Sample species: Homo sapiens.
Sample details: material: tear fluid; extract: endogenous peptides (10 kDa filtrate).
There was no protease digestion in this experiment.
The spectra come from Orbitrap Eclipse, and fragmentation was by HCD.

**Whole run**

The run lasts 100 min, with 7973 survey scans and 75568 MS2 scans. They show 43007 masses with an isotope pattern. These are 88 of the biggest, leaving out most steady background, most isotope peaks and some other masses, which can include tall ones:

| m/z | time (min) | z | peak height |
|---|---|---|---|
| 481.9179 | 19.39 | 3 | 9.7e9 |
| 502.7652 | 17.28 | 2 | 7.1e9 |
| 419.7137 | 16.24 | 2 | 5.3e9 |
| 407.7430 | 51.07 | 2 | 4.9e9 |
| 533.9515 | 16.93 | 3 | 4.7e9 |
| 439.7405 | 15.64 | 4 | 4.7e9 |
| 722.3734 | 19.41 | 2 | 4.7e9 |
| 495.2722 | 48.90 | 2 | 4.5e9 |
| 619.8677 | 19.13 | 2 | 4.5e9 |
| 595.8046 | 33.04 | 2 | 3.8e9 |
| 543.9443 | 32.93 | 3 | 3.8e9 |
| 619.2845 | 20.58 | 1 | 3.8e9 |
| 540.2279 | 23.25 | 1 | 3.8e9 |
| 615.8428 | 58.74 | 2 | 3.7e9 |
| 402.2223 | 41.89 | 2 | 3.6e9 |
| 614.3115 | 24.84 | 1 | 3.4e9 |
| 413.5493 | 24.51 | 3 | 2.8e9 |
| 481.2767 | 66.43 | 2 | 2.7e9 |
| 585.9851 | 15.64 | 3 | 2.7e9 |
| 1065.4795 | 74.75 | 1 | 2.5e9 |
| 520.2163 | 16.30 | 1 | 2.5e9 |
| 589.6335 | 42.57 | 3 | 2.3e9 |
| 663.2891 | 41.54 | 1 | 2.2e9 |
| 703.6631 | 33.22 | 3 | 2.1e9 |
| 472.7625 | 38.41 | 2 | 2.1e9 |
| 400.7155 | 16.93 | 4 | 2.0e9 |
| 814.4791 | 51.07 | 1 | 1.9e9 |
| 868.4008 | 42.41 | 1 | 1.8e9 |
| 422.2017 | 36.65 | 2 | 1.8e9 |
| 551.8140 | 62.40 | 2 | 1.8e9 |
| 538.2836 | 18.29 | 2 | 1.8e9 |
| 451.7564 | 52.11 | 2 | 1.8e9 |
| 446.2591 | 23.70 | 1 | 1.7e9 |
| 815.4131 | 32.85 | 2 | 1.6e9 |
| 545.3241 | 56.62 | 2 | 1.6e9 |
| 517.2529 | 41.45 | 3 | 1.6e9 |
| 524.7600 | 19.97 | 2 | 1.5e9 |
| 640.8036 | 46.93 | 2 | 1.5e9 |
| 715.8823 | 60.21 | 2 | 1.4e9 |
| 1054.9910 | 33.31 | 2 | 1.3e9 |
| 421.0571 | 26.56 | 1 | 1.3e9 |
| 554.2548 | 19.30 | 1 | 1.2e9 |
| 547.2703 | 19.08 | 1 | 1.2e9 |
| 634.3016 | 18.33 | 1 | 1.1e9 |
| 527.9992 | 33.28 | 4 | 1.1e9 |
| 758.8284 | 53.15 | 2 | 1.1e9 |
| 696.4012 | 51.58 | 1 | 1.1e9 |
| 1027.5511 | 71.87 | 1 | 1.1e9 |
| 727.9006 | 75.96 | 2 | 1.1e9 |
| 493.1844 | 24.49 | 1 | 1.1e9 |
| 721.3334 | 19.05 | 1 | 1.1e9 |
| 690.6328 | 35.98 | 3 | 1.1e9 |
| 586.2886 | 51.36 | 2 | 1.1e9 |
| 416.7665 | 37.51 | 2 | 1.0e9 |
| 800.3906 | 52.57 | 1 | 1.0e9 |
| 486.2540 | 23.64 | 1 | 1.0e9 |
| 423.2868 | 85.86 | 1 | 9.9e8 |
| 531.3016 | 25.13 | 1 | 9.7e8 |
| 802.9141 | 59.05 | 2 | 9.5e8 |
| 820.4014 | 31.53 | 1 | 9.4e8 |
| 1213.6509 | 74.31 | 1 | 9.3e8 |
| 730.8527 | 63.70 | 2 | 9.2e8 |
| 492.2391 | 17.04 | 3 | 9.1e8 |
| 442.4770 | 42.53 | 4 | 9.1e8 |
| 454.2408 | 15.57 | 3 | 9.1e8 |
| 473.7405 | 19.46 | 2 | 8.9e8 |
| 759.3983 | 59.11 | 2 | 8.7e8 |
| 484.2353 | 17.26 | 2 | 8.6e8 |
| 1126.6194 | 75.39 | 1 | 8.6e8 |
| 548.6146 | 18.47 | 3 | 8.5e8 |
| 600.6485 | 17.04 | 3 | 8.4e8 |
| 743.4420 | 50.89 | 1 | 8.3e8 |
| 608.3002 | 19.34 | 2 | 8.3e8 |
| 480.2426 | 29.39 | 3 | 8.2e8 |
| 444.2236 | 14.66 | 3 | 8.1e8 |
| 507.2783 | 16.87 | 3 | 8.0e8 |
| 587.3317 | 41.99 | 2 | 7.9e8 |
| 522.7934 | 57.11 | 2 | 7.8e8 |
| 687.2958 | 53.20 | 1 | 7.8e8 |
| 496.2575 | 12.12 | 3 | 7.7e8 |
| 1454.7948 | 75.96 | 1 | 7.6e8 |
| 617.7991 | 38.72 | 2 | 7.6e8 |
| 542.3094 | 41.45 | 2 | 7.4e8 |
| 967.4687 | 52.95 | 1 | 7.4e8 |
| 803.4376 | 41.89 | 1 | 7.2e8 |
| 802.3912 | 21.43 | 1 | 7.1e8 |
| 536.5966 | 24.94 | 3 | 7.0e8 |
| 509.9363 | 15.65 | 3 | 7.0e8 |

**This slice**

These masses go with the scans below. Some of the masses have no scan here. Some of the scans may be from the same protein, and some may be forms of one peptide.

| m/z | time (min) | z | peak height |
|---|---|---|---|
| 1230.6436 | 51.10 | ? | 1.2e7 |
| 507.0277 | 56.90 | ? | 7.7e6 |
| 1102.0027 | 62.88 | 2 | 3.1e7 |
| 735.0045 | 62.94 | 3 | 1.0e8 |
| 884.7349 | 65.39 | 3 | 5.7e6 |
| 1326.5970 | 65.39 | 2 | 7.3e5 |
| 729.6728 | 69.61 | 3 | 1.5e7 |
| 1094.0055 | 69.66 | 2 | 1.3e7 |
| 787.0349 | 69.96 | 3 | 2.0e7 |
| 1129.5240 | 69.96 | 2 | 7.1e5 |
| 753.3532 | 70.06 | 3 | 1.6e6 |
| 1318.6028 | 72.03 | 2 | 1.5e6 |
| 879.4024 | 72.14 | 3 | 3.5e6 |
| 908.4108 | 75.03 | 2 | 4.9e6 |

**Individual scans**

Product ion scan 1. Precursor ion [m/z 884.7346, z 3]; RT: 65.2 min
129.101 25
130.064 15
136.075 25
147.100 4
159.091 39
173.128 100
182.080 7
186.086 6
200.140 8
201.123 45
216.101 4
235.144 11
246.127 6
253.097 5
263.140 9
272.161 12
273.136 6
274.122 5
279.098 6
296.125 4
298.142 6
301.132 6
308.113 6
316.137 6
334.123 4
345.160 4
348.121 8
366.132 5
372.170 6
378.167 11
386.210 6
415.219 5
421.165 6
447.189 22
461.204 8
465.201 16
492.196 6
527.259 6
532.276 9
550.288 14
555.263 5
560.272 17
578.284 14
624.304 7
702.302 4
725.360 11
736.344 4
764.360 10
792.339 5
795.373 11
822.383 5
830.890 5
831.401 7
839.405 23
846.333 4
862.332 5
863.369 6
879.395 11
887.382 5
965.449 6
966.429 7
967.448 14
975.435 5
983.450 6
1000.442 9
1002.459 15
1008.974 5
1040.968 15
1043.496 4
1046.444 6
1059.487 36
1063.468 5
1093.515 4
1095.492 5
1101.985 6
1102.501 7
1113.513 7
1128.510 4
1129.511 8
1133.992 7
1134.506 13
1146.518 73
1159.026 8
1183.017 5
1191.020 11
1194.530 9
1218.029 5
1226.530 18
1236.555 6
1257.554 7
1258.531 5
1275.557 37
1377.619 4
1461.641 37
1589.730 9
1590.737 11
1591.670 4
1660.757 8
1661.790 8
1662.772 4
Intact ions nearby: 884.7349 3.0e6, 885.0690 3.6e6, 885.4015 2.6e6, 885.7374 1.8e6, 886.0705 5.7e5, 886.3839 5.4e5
Top candidate: SLANWM(+15.99)C(+57.02)LAKWESGYNTRATNY
Posterior probability: 0.99
Protein: Lysozyme C (LYZ, P61626)
Fragment ions: [(136.075, "immonium Y"), (159.091, "immonium W"), (173.128, "a_2"), (182.080, "y_1"), (186.086, "int AN"), (200.140, "int AK"), (201.123, "b_2"), (246.127, "int C(+57.02)L-CO"), (272.161, "b_3"), (274.122, "int C(+57.02)L"), (279.098, "y_2-NH3"), (296.125, "y_2"), (334.123, "int WM(+15.99)"), (345.160, "int C(+57.02)LA"), (386.210, "b_4"), (492.196, "int M(+15.99)C(+57.02)LA"), (555.263, "b_5-NH3"), (624.304, "y_5"), (702.302, "b_6-NH3"), (725.360, "y_6"), (795.373, "y_13++"), (822.383, "y_7-NH3"), (830.890, "y_14++"), (839.405, "y_7"), (862.332, "b_7-NH3"), (967.448, "y_16++"), (1002.459, "y_8"), (1040.968, "y_17++"), (1046.444, "b_9-NH3"), (1059.487, "y_9"), (1063.468, "b_9"), (1128.510, "b_19++"), (1129.511, "y_10-NH3"), (1133.992, "y_18++"), (1146.518, "y_10"), (1159.026, "y_19-CH4SO++"), (1191.020, "y_19++"), (1218.029, "y_20-NH3++"), (1226.530, "y_20++"), (1257.554, "y_11-H2O"), (1258.531, "y_11-NH3"), (1275.557, "y_11"), (1377.619, "b_11"), (1461.641, "y_12"), (1589.730, "y_13"), (1590.737, "y_13 iso1"), (1660.757, "y_14")]

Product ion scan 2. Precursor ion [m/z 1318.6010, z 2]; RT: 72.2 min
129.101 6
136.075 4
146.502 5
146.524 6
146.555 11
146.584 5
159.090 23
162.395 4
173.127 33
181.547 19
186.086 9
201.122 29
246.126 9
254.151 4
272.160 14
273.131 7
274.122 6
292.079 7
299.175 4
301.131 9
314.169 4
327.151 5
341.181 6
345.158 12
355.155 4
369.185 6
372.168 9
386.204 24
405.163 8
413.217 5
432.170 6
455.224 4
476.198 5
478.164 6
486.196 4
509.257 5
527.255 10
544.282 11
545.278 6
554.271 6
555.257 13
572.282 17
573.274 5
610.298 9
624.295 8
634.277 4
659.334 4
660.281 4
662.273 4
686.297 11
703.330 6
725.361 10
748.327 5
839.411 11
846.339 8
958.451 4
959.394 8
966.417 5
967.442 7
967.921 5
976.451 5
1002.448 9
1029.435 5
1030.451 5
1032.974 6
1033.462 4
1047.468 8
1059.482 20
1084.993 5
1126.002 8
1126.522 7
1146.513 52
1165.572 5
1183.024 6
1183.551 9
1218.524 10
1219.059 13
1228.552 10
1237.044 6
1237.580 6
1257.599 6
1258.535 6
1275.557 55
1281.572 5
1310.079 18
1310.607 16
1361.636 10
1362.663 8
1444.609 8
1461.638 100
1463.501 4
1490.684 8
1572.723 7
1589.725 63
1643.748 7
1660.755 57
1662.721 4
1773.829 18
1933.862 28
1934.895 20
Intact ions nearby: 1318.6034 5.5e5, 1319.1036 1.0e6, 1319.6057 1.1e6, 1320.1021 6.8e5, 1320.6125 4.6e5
Against scan 1, this peptide measures about 15.99 Da lighter. The peaks in common include that scan's y_8, y_9, y_10, y_11, y_12, y_13, y_14 and y_16++. Moved by the same mass, divided by the ion's charge: scan 1's b_9 to 1047.468, b_11 to 1361.636, y_17++ to 1032.974, y_18++ to 1126.002, y_19++ to 1183.024.
Top candidate: SLANWMC(+57.02)LAKWESGYNTRATNY
Posterior probability: 0.99
Protein: Lysozyme C (LYZ, P61626)
Fragment ions: [(136.075, "immonium Y"), (159.090, "immonium W"), (173.127, "a_2"), (186.086, "int AN"), (201.122, "b_2"), (246.126, "int C(+57.02)L-CO"), (254.151, "b_3-H2O"), (272.160, "b_3"), (273.131, "int NW-CO"), (274.122, "int C(+57.02)L"), (292.079, "int MC(+57.02)"), (301.131, "int NW"), (345.158, "int C(+57.02)LA"), (372.168, "int ANW"), (386.204, "b_4"), (405.163, "int MC(+57.02)L"), (432.170, "int NWM"), (476.198, "int MC(+57.02)LA"), (544.282, "a_5"), (554.271, "b_5-H2O"), (555.257, "b_5-NH3"), (572.282, "b_5"), (686.297, "b_6-NH3"), (703.330, "b_6"), (725.361, "y_6"), (839.411, "y_7"), (846.339, "b_7-NH3"), (958.451, "y_16-H2O++"), (959.394, "b_8-NH3"), (967.442, "y_16++"), (976.451, "b_8"), (1002.448, "y_8"), (1030.451, "b_9-NH3"), (1032.974, "y_17++"), (1047.468, "b_9"), (1059.482, "y_9"), (1084.993, "b_18++"), (1126.002, "y_18++"), (1146.513, "y_10"), (1183.024, "y_19++"), (1218.524, "y_20++"), (1219.059, "b_21-H2O++"), (1258.535, "y_11-NH3"), (1275.557, "y_11"), (1310.079, "parent-NH3++"), (1361.636, "b_11"), (1444.609, "y_12-NH3"), (1461.638, "y_12"), (1490.684, "b_12"), (1572.723, "y_13-NH3"), (1589.725, "y_13"), (1643.748, "y_14-NH3"), (1660.755, "y_14"), (1773.829, "y_15"), (1933.862, "y_16")]

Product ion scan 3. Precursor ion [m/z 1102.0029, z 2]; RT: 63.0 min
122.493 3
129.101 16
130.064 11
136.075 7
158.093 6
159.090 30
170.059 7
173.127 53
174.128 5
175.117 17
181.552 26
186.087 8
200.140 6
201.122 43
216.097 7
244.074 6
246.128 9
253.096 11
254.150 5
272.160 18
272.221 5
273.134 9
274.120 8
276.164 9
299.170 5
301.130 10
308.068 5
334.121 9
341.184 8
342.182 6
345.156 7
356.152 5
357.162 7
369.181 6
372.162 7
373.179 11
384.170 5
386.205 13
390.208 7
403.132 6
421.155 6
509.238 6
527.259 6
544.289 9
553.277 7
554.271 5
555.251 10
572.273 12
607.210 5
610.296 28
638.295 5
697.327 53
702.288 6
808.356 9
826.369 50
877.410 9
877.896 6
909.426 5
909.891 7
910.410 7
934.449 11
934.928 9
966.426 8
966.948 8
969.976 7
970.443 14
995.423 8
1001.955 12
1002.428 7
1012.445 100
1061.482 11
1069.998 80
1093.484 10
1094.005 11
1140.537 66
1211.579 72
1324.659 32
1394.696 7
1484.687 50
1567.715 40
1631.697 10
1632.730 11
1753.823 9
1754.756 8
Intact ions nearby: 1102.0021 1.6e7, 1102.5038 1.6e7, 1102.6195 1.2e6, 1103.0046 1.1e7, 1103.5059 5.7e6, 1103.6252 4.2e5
Compared with scan 1, this peptide measures about 449.19 Da lighter. Recurring here: that scan's b_2, b_3 and b_4. Moved by the same mass: that scan's y_5 to 175.117 (y_1 here), y_6 to 276.164 (y_2 here), y_7 to 390.208 (y_3 here), y_8 to 553.277 (y_4 here), y_9 to 610.296 (y_5 here).
Top candidate: SLANWM(+15.99)C(+57.02)LAKWESGYNTR
Posterior probability: 0.99
Protein: Lysozyme C (LYZ, P61626)
Fragment ions: [(136.075, "immonium Y"), (158.093, "y_1-NH3"), (159.090, "immonium W"), (173.127, "a_2"), (174.128, "a_2 iso1"), (175.117, "y_1"), (186.087, "int AN"), (200.140, "int AK"), (201.122, "b_2"), (216.097, "int NT"), (246.128, "int C(+57.02)L-CO"), (254.150, "b_3-H2O"), (272.160, "b_3"), (273.134, "int NW-CO"), (274.120, "int C(+57.02)L"), (276.164, "y_2"), (299.170, "int LAN"), (301.130, "int NW"), (334.121, "int WM(+15.99)"), (345.156, "int C(+57.02)LA"), (369.181, "b_4-NH3"), (373.179, "y_3-NH3"), (386.205, "b_4"), (390.208, "y_3"), (421.155, "int M(+15.99)C(+57.02)L"), (544.289, "a_5"), (553.277, "y_4"), (554.271, "b_5-H2O"), (555.251, "b_5-NH3"), (572.273, "b_5"), (610.296, "y_5"), (697.327, "y_6"), (702.288, "b_6-NH3"), (808.356, "y_7-H2O"), (826.369, "y_7"), (966.426, "y_15++"), (995.423, "y_8-NH3"), (1001.955, "y_16++"), (1012.445, "y_8"), (1069.998, "parent-CH4SO++"), (1093.484, "parent-NH3++"), (1140.537, "y_9"), (1211.579, "y_10"), (1324.659, "y_11"), (1484.687, "y_12"), (1632.730, "b_14-H2O")]

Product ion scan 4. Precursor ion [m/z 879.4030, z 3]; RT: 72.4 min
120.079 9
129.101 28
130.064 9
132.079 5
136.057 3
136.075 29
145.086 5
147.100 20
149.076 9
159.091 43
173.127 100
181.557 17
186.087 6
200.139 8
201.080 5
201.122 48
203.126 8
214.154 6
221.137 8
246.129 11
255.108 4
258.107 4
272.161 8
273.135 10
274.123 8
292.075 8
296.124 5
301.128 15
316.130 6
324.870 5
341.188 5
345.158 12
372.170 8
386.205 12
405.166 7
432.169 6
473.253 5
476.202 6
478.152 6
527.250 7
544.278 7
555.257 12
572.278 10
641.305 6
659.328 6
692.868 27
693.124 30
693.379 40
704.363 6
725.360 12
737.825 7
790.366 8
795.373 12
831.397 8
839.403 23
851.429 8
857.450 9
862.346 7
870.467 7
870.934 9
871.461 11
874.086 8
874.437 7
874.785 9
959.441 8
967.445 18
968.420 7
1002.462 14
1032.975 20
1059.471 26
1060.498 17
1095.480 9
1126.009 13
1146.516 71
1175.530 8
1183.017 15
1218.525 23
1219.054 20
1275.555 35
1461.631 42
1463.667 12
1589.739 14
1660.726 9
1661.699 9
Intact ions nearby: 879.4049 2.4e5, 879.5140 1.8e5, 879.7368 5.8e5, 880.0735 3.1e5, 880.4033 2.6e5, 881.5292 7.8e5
Same neutral mass as scan 2, in a different charge state and at about the same time. Shared peaks include scan 2's y_11, y_12, y_13, y_16++, y_17++, y_18++, y_19++ and y_20++.
Top candidate: SLANWMC(+57.02)LAKWESGYNTRATNY
Posterior probability: 0.99
Protein: Lysozyme C (LYZ, P61626)
Fragment ions: [(136.075, "immonium Y"), (159.091, "immonium W"), (173.127, "a_2"), (186.087, "int AN"), (200.139, "int AK"), (201.122, "b_2"), (246.129, "int C(+57.02)L-CO"), (272.161, "b_3"), (273.135, "int NW-CO"), (274.123, "int C(+57.02)L"), (296.124, "y_2"), (301.128, "int NW"), (316.130, "int WE"), (345.158, "int C(+57.02)LA"), (386.205, "b_4"), (432.169, "int NWM"), (473.253, "int C(+57.02)LAK"), (476.202, "int MC(+57.02)LA"), (555.257, "b_5-NH3"), (572.278, "b_5"), (725.360, "y_6"), (795.373, "y_13++"), (839.403, "y_7"), (967.445, "y_16++"), (1002.462, "y_8"), (1032.975, "y_17++"), (1059.471, "y_9"), (1126.009, "y_18++"), (1146.516, "y_10"), (1183.017, "y_19++"), (1218.525, "y_20++"), (1219.054, "b_21-H2O++"), (1275.555, "y_11"), (1461.631, "y_12"), (1589.739, "y_13")]

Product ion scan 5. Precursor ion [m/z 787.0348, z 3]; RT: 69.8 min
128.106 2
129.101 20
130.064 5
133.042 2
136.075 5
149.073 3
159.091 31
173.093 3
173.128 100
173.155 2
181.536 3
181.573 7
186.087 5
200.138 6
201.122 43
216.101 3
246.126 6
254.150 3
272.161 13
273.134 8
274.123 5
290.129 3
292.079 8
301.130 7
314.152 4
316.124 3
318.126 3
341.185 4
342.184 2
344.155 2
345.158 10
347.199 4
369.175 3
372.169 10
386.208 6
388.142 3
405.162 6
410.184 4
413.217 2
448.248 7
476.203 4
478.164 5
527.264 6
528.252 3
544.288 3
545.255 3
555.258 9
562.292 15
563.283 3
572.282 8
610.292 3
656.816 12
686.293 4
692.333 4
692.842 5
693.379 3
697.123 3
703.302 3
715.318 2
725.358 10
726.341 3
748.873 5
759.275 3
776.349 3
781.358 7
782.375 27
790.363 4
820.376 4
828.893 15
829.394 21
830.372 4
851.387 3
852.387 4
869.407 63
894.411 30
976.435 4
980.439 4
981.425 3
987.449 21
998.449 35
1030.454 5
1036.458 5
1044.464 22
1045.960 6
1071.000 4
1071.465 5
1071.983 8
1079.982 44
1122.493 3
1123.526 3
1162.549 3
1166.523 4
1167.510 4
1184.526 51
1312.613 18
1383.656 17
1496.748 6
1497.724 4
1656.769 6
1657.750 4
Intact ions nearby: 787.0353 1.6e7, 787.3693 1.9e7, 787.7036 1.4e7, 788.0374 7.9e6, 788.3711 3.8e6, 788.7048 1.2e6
Compared with scan 4, this peptide measures about 277.10 Da lighter. The peaks in common include scan 4's b_2, b_3 and b_5. Moved by the same mass: that scan's y_6 to 448.248 (y_4 here), y_7 to 562.292 (y_5 here), y_8 to 725.358 (y_6 here), y_9 to 782.375 (y_7 here), y_10 to 869.407 (y_8 here).
Top candidate: SLANWMC(+57.02)LAKWESGYNTRAT
Posterior probability: 0.99
Protein: Lysozyme C (LYZ, P61626)
Fragment ions: [(133.042, "immonium C(cam)"), (136.075, "immonium Y"), (159.091, "immonium W"), (173.093, "y_2-H2O"), (173.128, "a_2"), (186.087, "int AN"), (200.138, "int AK"), (201.122, "b_2"), (246.126, "int C(+57.02)L-CO"), (254.150, "b_3-H2O"), (272.161, "b_3"), (273.134, "y_5-NH3++"), (274.123, "int C(+57.02)L"), (290.129, "int WM-CO"), (292.079, "int MC(+57.02)"), (301.130, "int NW"), (318.126, "int WM"), (345.158, "int C(+57.02)LA"), (347.199, "y_3"), (369.175, "b_4-NH3"), (405.162, "int MC(+57.02)L"), (448.248, "y_4"), (544.288, "y_5-H2O"), (555.258, "b_5-NH3"), (562.292, "y_5"), (572.282, "b_5"), (656.816, "y_11++"), (686.293, "b_6-NH3"), (692.333, "y_12++"), (725.358, "y_6"), (748.873, "y_13++"), (781.358, "parent-NH3+++"), (782.375, "y_7"), (820.376, "y_14-NH3++"), (828.893, "y_14++"), (829.394, "y_14++ iso1"), (851.387, "y_8-H2O"), (852.387, "y_8-NH3"), (869.407, "y_8"), (894.411, "y_15++"), (976.435, "b_8"), (980.439, "y_9-H2O"), (981.425, "y_9-NH3"), (987.449, "y_16++"), (998.449, "y_9"), (1030.454, "b_9-NH3"), (1044.464, "y_17++"), (1071.465, "y_18-NH3++"), (1079.982, "y_18++"), (1166.523, "y_10-H2O"), (1167.510, "y_10-NH3"), (1184.526, "y_10"), (1312.613, "y_11"), (1383.656, "y_12"), (1496.748, "y_13"), (1656.769, "y_14")]

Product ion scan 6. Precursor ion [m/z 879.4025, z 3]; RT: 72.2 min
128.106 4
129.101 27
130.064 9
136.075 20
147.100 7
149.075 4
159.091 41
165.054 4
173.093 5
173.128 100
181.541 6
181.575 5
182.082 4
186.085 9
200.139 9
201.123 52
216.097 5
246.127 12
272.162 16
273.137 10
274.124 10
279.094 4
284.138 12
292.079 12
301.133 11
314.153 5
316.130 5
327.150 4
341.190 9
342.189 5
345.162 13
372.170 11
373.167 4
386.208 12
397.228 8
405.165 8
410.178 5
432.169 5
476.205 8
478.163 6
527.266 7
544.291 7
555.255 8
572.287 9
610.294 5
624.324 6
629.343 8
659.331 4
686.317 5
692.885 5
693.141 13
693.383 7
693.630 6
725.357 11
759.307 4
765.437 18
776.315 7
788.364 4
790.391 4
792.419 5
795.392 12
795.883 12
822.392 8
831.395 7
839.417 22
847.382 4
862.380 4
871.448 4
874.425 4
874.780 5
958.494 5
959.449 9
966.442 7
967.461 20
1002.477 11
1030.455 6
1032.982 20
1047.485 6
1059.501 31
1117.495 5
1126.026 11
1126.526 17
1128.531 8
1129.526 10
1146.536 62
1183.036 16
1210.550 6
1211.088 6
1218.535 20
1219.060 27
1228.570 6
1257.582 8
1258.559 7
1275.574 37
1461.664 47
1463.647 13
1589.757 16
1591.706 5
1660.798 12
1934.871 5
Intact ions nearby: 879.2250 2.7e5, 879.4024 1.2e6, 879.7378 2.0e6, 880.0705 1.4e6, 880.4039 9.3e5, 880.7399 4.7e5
The same precursor as scan 4 and at about the same time. Recurring here: that scan's y_8, y_10, y_11, y_13, y_16++, y_17++, y_18++ and y_19++.
Top candidate: SLANWMC(+57.02)LAKWESGYNTRATNY
Posterior probability: 0.99
Protein: Lysozyme C (LYZ, P61626)
Fragment ions: [(136.075, "immonium Y"), (159.091, "immonium W"), (173.093, "int AT"), (173.128, "a_2"), (182.082, "y_1"), (201.123, "b_2"), (272.162, "b_3"), (273.137, "int NW-CO"), (274.124, "int C(+57.02)L"), (301.133, "int NW"), (345.162, "int C(+57.02)LA"), (372.170, "int ANW"), (386.208, "b_4"), (405.165, "int MC(+57.02)L"), (476.205, "int MC(+57.02)LA"), (478.163, "int WMC(+57.02)"), (544.291, "a_5"), (555.255, "b_5-NH3"), (572.287, "b_5"), (624.324, "y_5"), (686.317, "b_6-NH3"), (725.357, "y_6"), (795.392, "y_13++"), (822.392, "y_14-NH3++"), (839.417, "y_7"), (967.461, "y_16++"), (1002.477, "y_8"), (1030.455, "b_9-NH3"), (1032.982, "y_17++"), (1047.485, "b_9"), (1059.501, "y_9"), (1117.495, "y_18-NH3++"), (1126.026, "y_18++"), (1126.526, "y_18++ iso1"), (1128.531, "y_10-H2O"), (1129.526, "y_10-NH3"), (1146.536, "y_10"), (1183.036, "y_19++"), (1219.060, "b_21-H2O++"), (1257.582, "y_11-H2O"), (1258.559, "y_11-NH3"), (1275.574, "y_11"), (1461.664, "y_12"), (1589.757, "y_13"), (1660.798, "y_14")]

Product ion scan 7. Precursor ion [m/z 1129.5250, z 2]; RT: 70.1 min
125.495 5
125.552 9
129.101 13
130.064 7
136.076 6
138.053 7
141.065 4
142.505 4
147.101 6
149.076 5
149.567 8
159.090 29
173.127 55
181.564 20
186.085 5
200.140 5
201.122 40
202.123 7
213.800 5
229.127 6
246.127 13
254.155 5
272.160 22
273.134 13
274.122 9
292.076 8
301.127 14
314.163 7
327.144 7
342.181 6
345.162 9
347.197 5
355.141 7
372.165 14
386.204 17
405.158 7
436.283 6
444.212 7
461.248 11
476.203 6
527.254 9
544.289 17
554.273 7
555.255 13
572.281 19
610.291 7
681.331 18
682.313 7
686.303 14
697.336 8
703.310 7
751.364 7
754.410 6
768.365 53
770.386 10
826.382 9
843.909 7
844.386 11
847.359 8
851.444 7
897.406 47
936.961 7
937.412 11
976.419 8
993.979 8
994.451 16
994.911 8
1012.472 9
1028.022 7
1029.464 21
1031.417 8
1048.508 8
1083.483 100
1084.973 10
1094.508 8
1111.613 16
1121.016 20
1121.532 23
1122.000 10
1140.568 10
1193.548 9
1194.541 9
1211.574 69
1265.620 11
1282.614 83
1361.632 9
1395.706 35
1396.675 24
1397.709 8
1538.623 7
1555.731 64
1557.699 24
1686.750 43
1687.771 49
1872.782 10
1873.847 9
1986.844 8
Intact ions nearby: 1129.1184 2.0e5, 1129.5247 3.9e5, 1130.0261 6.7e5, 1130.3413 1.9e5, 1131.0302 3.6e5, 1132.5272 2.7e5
Against scan 5, the neutral mass is about 101.05 Da lighter. The peaks in common include scan 5's b_2, b_3, b_5 and b_8. Moved by the same mass: scan 5's y_4 to 347.197 (y_3 here), y_5 to 461.248 (y_4 here), y_7 to 681.331 (y_6 here), y_8 to 768.365 (y_7 here), y_9 to 897.406 (y_8 here).
Top candidate: SLANWMC(+57.02)LAKWESGYNTRA
Posterior probability: 0.99
Protein: Lysozyme C (LYZ, P61626)
Fragment ions: [(136.076, "immonium Y"), (159.090, "immonium W"), (173.127, "a_2"), (200.140, "int AK"), (201.122, "b_2"), (229.127, "y_2-NH3"), (246.127, "int C(+57.02)L-CO"), (254.155, "b_3-H2O"), (272.160, "b_3"), (273.134, "int NW-CO"), (274.122, "int C(+57.02)L"), (292.076, "int MC(+57.02)"), (301.127, "int NW"), (347.197, "y_3"), (372.165, "int ANW"), (386.204, "b_4"), (444.212, "y_4-NH3"), (461.248, "y_4"), (544.289, "a_5"), (554.273, "b_5-H2O"), (555.255, "b_5-NH3"), (572.281, "b_5"), (681.331, "y_6"), (686.303, "b_6-NH3"), (703.310, "b_6"), (768.365, "y_7"), (897.406, "y_8"), (976.419, "b_8"), (1029.464, "y_17++"), (1083.483, "y_9"), (1121.016, "parent-NH3++"), (1193.548, "y_10-H2O"), (1194.541, "y_10-NH3"), (1211.574, "y_10"), (1282.614, "y_11"), (1361.632, "b_11"), (1395.706, "y_12"), (1555.731, "y_13"), (1686.750, "y_14")]

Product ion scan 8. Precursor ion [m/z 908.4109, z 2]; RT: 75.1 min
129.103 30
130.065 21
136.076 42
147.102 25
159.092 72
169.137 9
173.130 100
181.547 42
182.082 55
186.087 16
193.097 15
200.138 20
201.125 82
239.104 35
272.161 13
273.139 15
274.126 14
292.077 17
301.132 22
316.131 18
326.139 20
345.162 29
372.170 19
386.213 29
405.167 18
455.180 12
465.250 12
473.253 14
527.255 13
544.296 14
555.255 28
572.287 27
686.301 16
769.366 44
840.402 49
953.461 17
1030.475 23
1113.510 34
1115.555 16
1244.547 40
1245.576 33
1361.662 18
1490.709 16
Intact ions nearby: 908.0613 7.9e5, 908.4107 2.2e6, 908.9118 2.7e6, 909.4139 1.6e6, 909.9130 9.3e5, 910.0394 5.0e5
Compared with scan 7, this peptide measures about 442.23 Da lighter. Shared peaks include that scan's b_2, b_3, b_4, b_5 and b_11. Shifted by that mass: that scan's y_6 to 239.104 (y_2 here), y_7 to 326.139 (y_3 here), y_8 to 455.180 (y_4 here), y_11 to 840.402 (y_7 here), y_12 to 953.461 (y_8 here).
Top candidate: SLANWMC(+57.02)LAKWESGY
Posterior probability: 0.99
Protein: Lysozyme C (LYZ, P61626)
Fragment ions: [(136.076, "immonium Y"), (159.092, "immonium W"), (173.130, "a_2"), (182.082, "y_1"), (201.125, "b_2"), (239.104, "y_2"), (272.161, "b_3"), (274.126, "int C(+57.02)L"), (301.132, "int NW"), (316.131, "int WE"), (326.139, "y_3"), (345.162, "int C(+57.02)LA"), (372.170, "int ANW"), (386.213, "b_4"), (405.167, "int MC(+57.02)L"), (455.180, "y_4"), (555.255, "b_5-NH3"), (572.287, "b_5"), (686.301, "b_6-NH3"), (769.366, "y_6"), (840.402, "y_7"), (953.461, "y_8"), (1030.475, "b_9-NH3"), (1113.510, "y_9"), (1244.547, "y_10"), (1361.662, "b_11"), (1490.709, "b_12")]

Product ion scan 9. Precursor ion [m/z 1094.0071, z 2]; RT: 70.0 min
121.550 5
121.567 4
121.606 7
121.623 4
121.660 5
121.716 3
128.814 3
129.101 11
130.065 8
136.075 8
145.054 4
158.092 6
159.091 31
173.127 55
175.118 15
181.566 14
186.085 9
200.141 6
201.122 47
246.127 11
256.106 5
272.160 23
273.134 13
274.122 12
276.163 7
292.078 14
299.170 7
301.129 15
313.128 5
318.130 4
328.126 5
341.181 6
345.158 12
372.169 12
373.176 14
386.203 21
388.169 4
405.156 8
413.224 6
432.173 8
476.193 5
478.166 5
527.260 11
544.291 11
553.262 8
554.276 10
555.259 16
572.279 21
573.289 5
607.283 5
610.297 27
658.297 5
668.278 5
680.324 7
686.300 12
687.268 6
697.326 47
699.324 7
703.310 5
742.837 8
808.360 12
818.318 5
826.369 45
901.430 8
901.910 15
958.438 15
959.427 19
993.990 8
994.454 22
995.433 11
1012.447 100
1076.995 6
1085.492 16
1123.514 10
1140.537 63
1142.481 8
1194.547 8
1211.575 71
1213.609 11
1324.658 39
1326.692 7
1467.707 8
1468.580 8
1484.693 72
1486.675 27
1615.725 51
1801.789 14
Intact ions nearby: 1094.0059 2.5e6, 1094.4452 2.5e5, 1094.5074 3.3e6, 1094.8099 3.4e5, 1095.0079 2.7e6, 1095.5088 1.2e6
Compared with scan 3, this peptide measures about 15.99 Da lighter. Shared peaks include scan 3's y_5, y_6, y_7, y_8, y_9, y_10, y_11 and y_12. Shifted by that mass, divided by the ion's charge: scan 3's y_15++ to 958.438.
Top candidate: SLANWMC(+57.02)LAKWESGYNTR
Posterior probability: 0.99
Protein: Lysozyme C (LYZ, P61626)
Fragment ions: [(136.075, "immonium Y"), (158.092, "y_1-NH3"), (159.091, "immonium W"), (173.127, "a_2"), (175.118, "y_1"), (186.085, "int AN"), (201.122, "b_2"), (246.127, "int C(+57.02)L-CO"), (272.160, "b_3"), (273.134, "int NW-CO"), (274.122, "int C(+57.02)L"), (276.163, "y_2"), (292.078, "int MC(+57.02)"), (299.170, "int LAN"), (301.129, "int NW"), (345.158, "int C(+57.02)LA"), (373.176, "y_3-NH3"), (386.203, "b_4"), (553.262, "y_4"), (554.276, "b_5-H2O"), (555.259, "b_5-NH3"), (572.279, "b_5"), (610.297, "y_5"), (686.300, "b_6-NH3"), (697.326, "y_6"), (703.310, "b_6"), (742.837, "y_12++"), (808.360, "y_13++"), (826.369, "y_7"), (958.438, "y_15++"), (959.427, "b_8-NH3"), (994.454, "y_8-H2O"), (995.433, "y_8-NH3"), (1012.447, "y_8"), (1085.492, "parent-NH3++"), (1123.514, "y_9-NH3"), (1140.537, "y_9"), (1194.547, "y_10-NH3"), (1211.575, "y_10"), (1324.658, "y_11"), (1484.693, "y_12"), (1615.725, "y_13"), (1801.789, "y_14")]

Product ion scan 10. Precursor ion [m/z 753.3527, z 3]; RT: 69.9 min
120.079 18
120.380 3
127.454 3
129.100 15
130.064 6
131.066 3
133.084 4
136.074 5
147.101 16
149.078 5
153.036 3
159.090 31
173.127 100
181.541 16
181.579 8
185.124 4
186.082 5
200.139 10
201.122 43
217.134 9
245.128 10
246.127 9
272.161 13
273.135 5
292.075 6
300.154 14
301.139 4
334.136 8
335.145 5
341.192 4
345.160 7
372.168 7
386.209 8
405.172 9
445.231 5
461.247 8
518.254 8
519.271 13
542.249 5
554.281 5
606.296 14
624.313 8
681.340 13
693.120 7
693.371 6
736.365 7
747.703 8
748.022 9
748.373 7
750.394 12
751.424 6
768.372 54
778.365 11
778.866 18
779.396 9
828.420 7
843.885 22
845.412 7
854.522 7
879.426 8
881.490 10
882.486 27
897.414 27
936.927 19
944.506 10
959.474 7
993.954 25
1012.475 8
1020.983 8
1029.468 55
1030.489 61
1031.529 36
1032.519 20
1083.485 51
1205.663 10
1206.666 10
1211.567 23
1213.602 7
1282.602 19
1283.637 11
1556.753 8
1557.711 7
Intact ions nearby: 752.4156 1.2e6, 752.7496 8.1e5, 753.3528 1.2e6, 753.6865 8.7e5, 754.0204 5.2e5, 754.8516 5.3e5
The same neutral mass as scan 7, in a different charge state and at about the same time. Shared peaks include scan 7's y_4, y_6, y_7, y_8, y_9, y_10, y_11 and y_17++.
Top candidate: SLANWMC(+57.02)LAKWESGYNTRA
Posterior probability: 0.99
Protein: Lysozyme C (LYZ, P61626)
Fragment ions: [(136.074, "immonium Y"), (159.090, "immonium W"), (173.127, "a_2"), (200.139, "int AK"), (201.122, "b_2"), (272.161, "b_3"), (345.160, "int C(+57.02)LA"), (372.168, "int ANW"), (386.209, "b_4"), (461.247, "y_4"), (542.249, "y_9++"), (554.281, "b_5-H2O"), (606.296, "y_10++"), (624.313, "y_5"), (681.340, "y_6"), (768.372, "y_7"), (778.365, "y_13++"), (778.866, "y_13++ iso1"), (843.885, "y_14++"), (897.414, "y_8"), (936.927, "y_15++"), (993.954, "y_16++"), (1029.468, "y_17++"), (1083.485, "y_9"), (1211.567, "y_10"), (1282.602, "y_11")]

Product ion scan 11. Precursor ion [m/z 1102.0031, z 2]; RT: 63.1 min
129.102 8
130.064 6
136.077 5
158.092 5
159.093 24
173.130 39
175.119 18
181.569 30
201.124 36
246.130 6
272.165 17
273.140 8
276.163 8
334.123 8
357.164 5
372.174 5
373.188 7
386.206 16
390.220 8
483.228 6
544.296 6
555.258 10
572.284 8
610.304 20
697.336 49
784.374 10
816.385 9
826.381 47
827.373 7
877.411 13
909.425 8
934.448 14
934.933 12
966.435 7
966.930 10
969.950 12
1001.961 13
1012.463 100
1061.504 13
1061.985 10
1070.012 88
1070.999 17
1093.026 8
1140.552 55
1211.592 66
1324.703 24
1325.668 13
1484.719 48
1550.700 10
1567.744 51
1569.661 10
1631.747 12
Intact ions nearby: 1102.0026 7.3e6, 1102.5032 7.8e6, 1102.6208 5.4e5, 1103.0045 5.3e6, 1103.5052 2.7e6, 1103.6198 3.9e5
Same precursor as scan 3 and at about the same time. The peaks in common include scan 3's y_6, y_7, y_8, y_9, y_10, y_12, y_15++ and y_16++.
Top candidate: SLANWM(+15.99)C(+57.02)LAKWESGYNTR
Posterior probability: 0.99
Protein: Lysozyme C (LYZ, P61626)
Fragment ions: [(136.077, "immonium Y"), (158.092, "y_1-NH3"), (159.093, "immonium W"), (173.130, "a_2"), (175.119, "y_1"), (201.124, "b_2"), (272.165, "b_3"), (276.163, "y_2"), (334.123, "int WM(+15.99)"), (372.174, "int ANW"), (373.188, "y_3-NH3"), (386.206, "b_4"), (390.220, "y_3"), (544.296, "a_5"), (555.258, "b_5-NH3"), (572.284, "b_5"), (610.304, "y_5"), (697.336, "y_6"), (784.374, "y_13-CH4SO++"), (816.385, "y_13++"), (826.381, "y_7"), (909.425, "y_14++"), (966.435, "y_15++"), (966.930, "y_15++ iso1"), (1001.961, "y_16++"), (1012.463, "y_8"), (1070.012, "parent-CH4SO++"), (1093.026, "parent-H2O++"), (1140.552, "y_9"), (1211.592, "y_10"), (1324.703, "y_11"), (1484.719, "y_12"), (1567.744, "y_13-CH4SO"), (1631.747, "y_13")]

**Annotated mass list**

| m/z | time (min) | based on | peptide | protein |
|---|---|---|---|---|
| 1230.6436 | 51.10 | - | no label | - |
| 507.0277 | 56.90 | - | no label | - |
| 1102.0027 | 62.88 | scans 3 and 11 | SLANWM(+15.99)C(+57.02)LAKWESGYNTR | LYZ |
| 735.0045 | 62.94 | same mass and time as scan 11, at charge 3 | SLANWM(+15.99)C(+57.02)LAKWESGYNTR | LYZ |
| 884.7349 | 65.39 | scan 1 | SLANWM(+15.99)C(+57.02)LAKWESGYNTRATNY | LYZ |
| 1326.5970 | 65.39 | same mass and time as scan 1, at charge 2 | SLANWM(+15.99)C(+57.02)LAKWESGYNTRATNY | LYZ |
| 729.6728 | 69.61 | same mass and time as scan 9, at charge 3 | SLANWMC(+57.02)LAKWESGYNTR | LYZ |
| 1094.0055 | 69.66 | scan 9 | SLANWMC(+57.02)LAKWESGYNTR | LYZ |
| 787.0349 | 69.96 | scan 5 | SLANWMC(+57.02)LAKWESGYNTRAT | LYZ |
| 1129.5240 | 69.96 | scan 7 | SLANWMC(+57.02)LAKWESGYNTRA | LYZ |
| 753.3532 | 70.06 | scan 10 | SLANWMC(+57.02)LAKWESGYNTRA | LYZ |
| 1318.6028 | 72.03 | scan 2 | SLANWMC(+57.02)LAKWESGYNTRATNY | LYZ |
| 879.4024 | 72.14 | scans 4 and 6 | SLANWMC(+57.02)LAKWESGYNTRATNY | LYZ |
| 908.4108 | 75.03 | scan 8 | SLANWMC(+57.02)LAKWESGY | LYZ |

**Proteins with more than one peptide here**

- Scans 1, 2, 3, 4, 5, 6, 7, 8, 9, 10 and 11: 5 peptides of Lysozyme C (LYZ, P61626). These scans cover residues 42-63 of its 148 residues.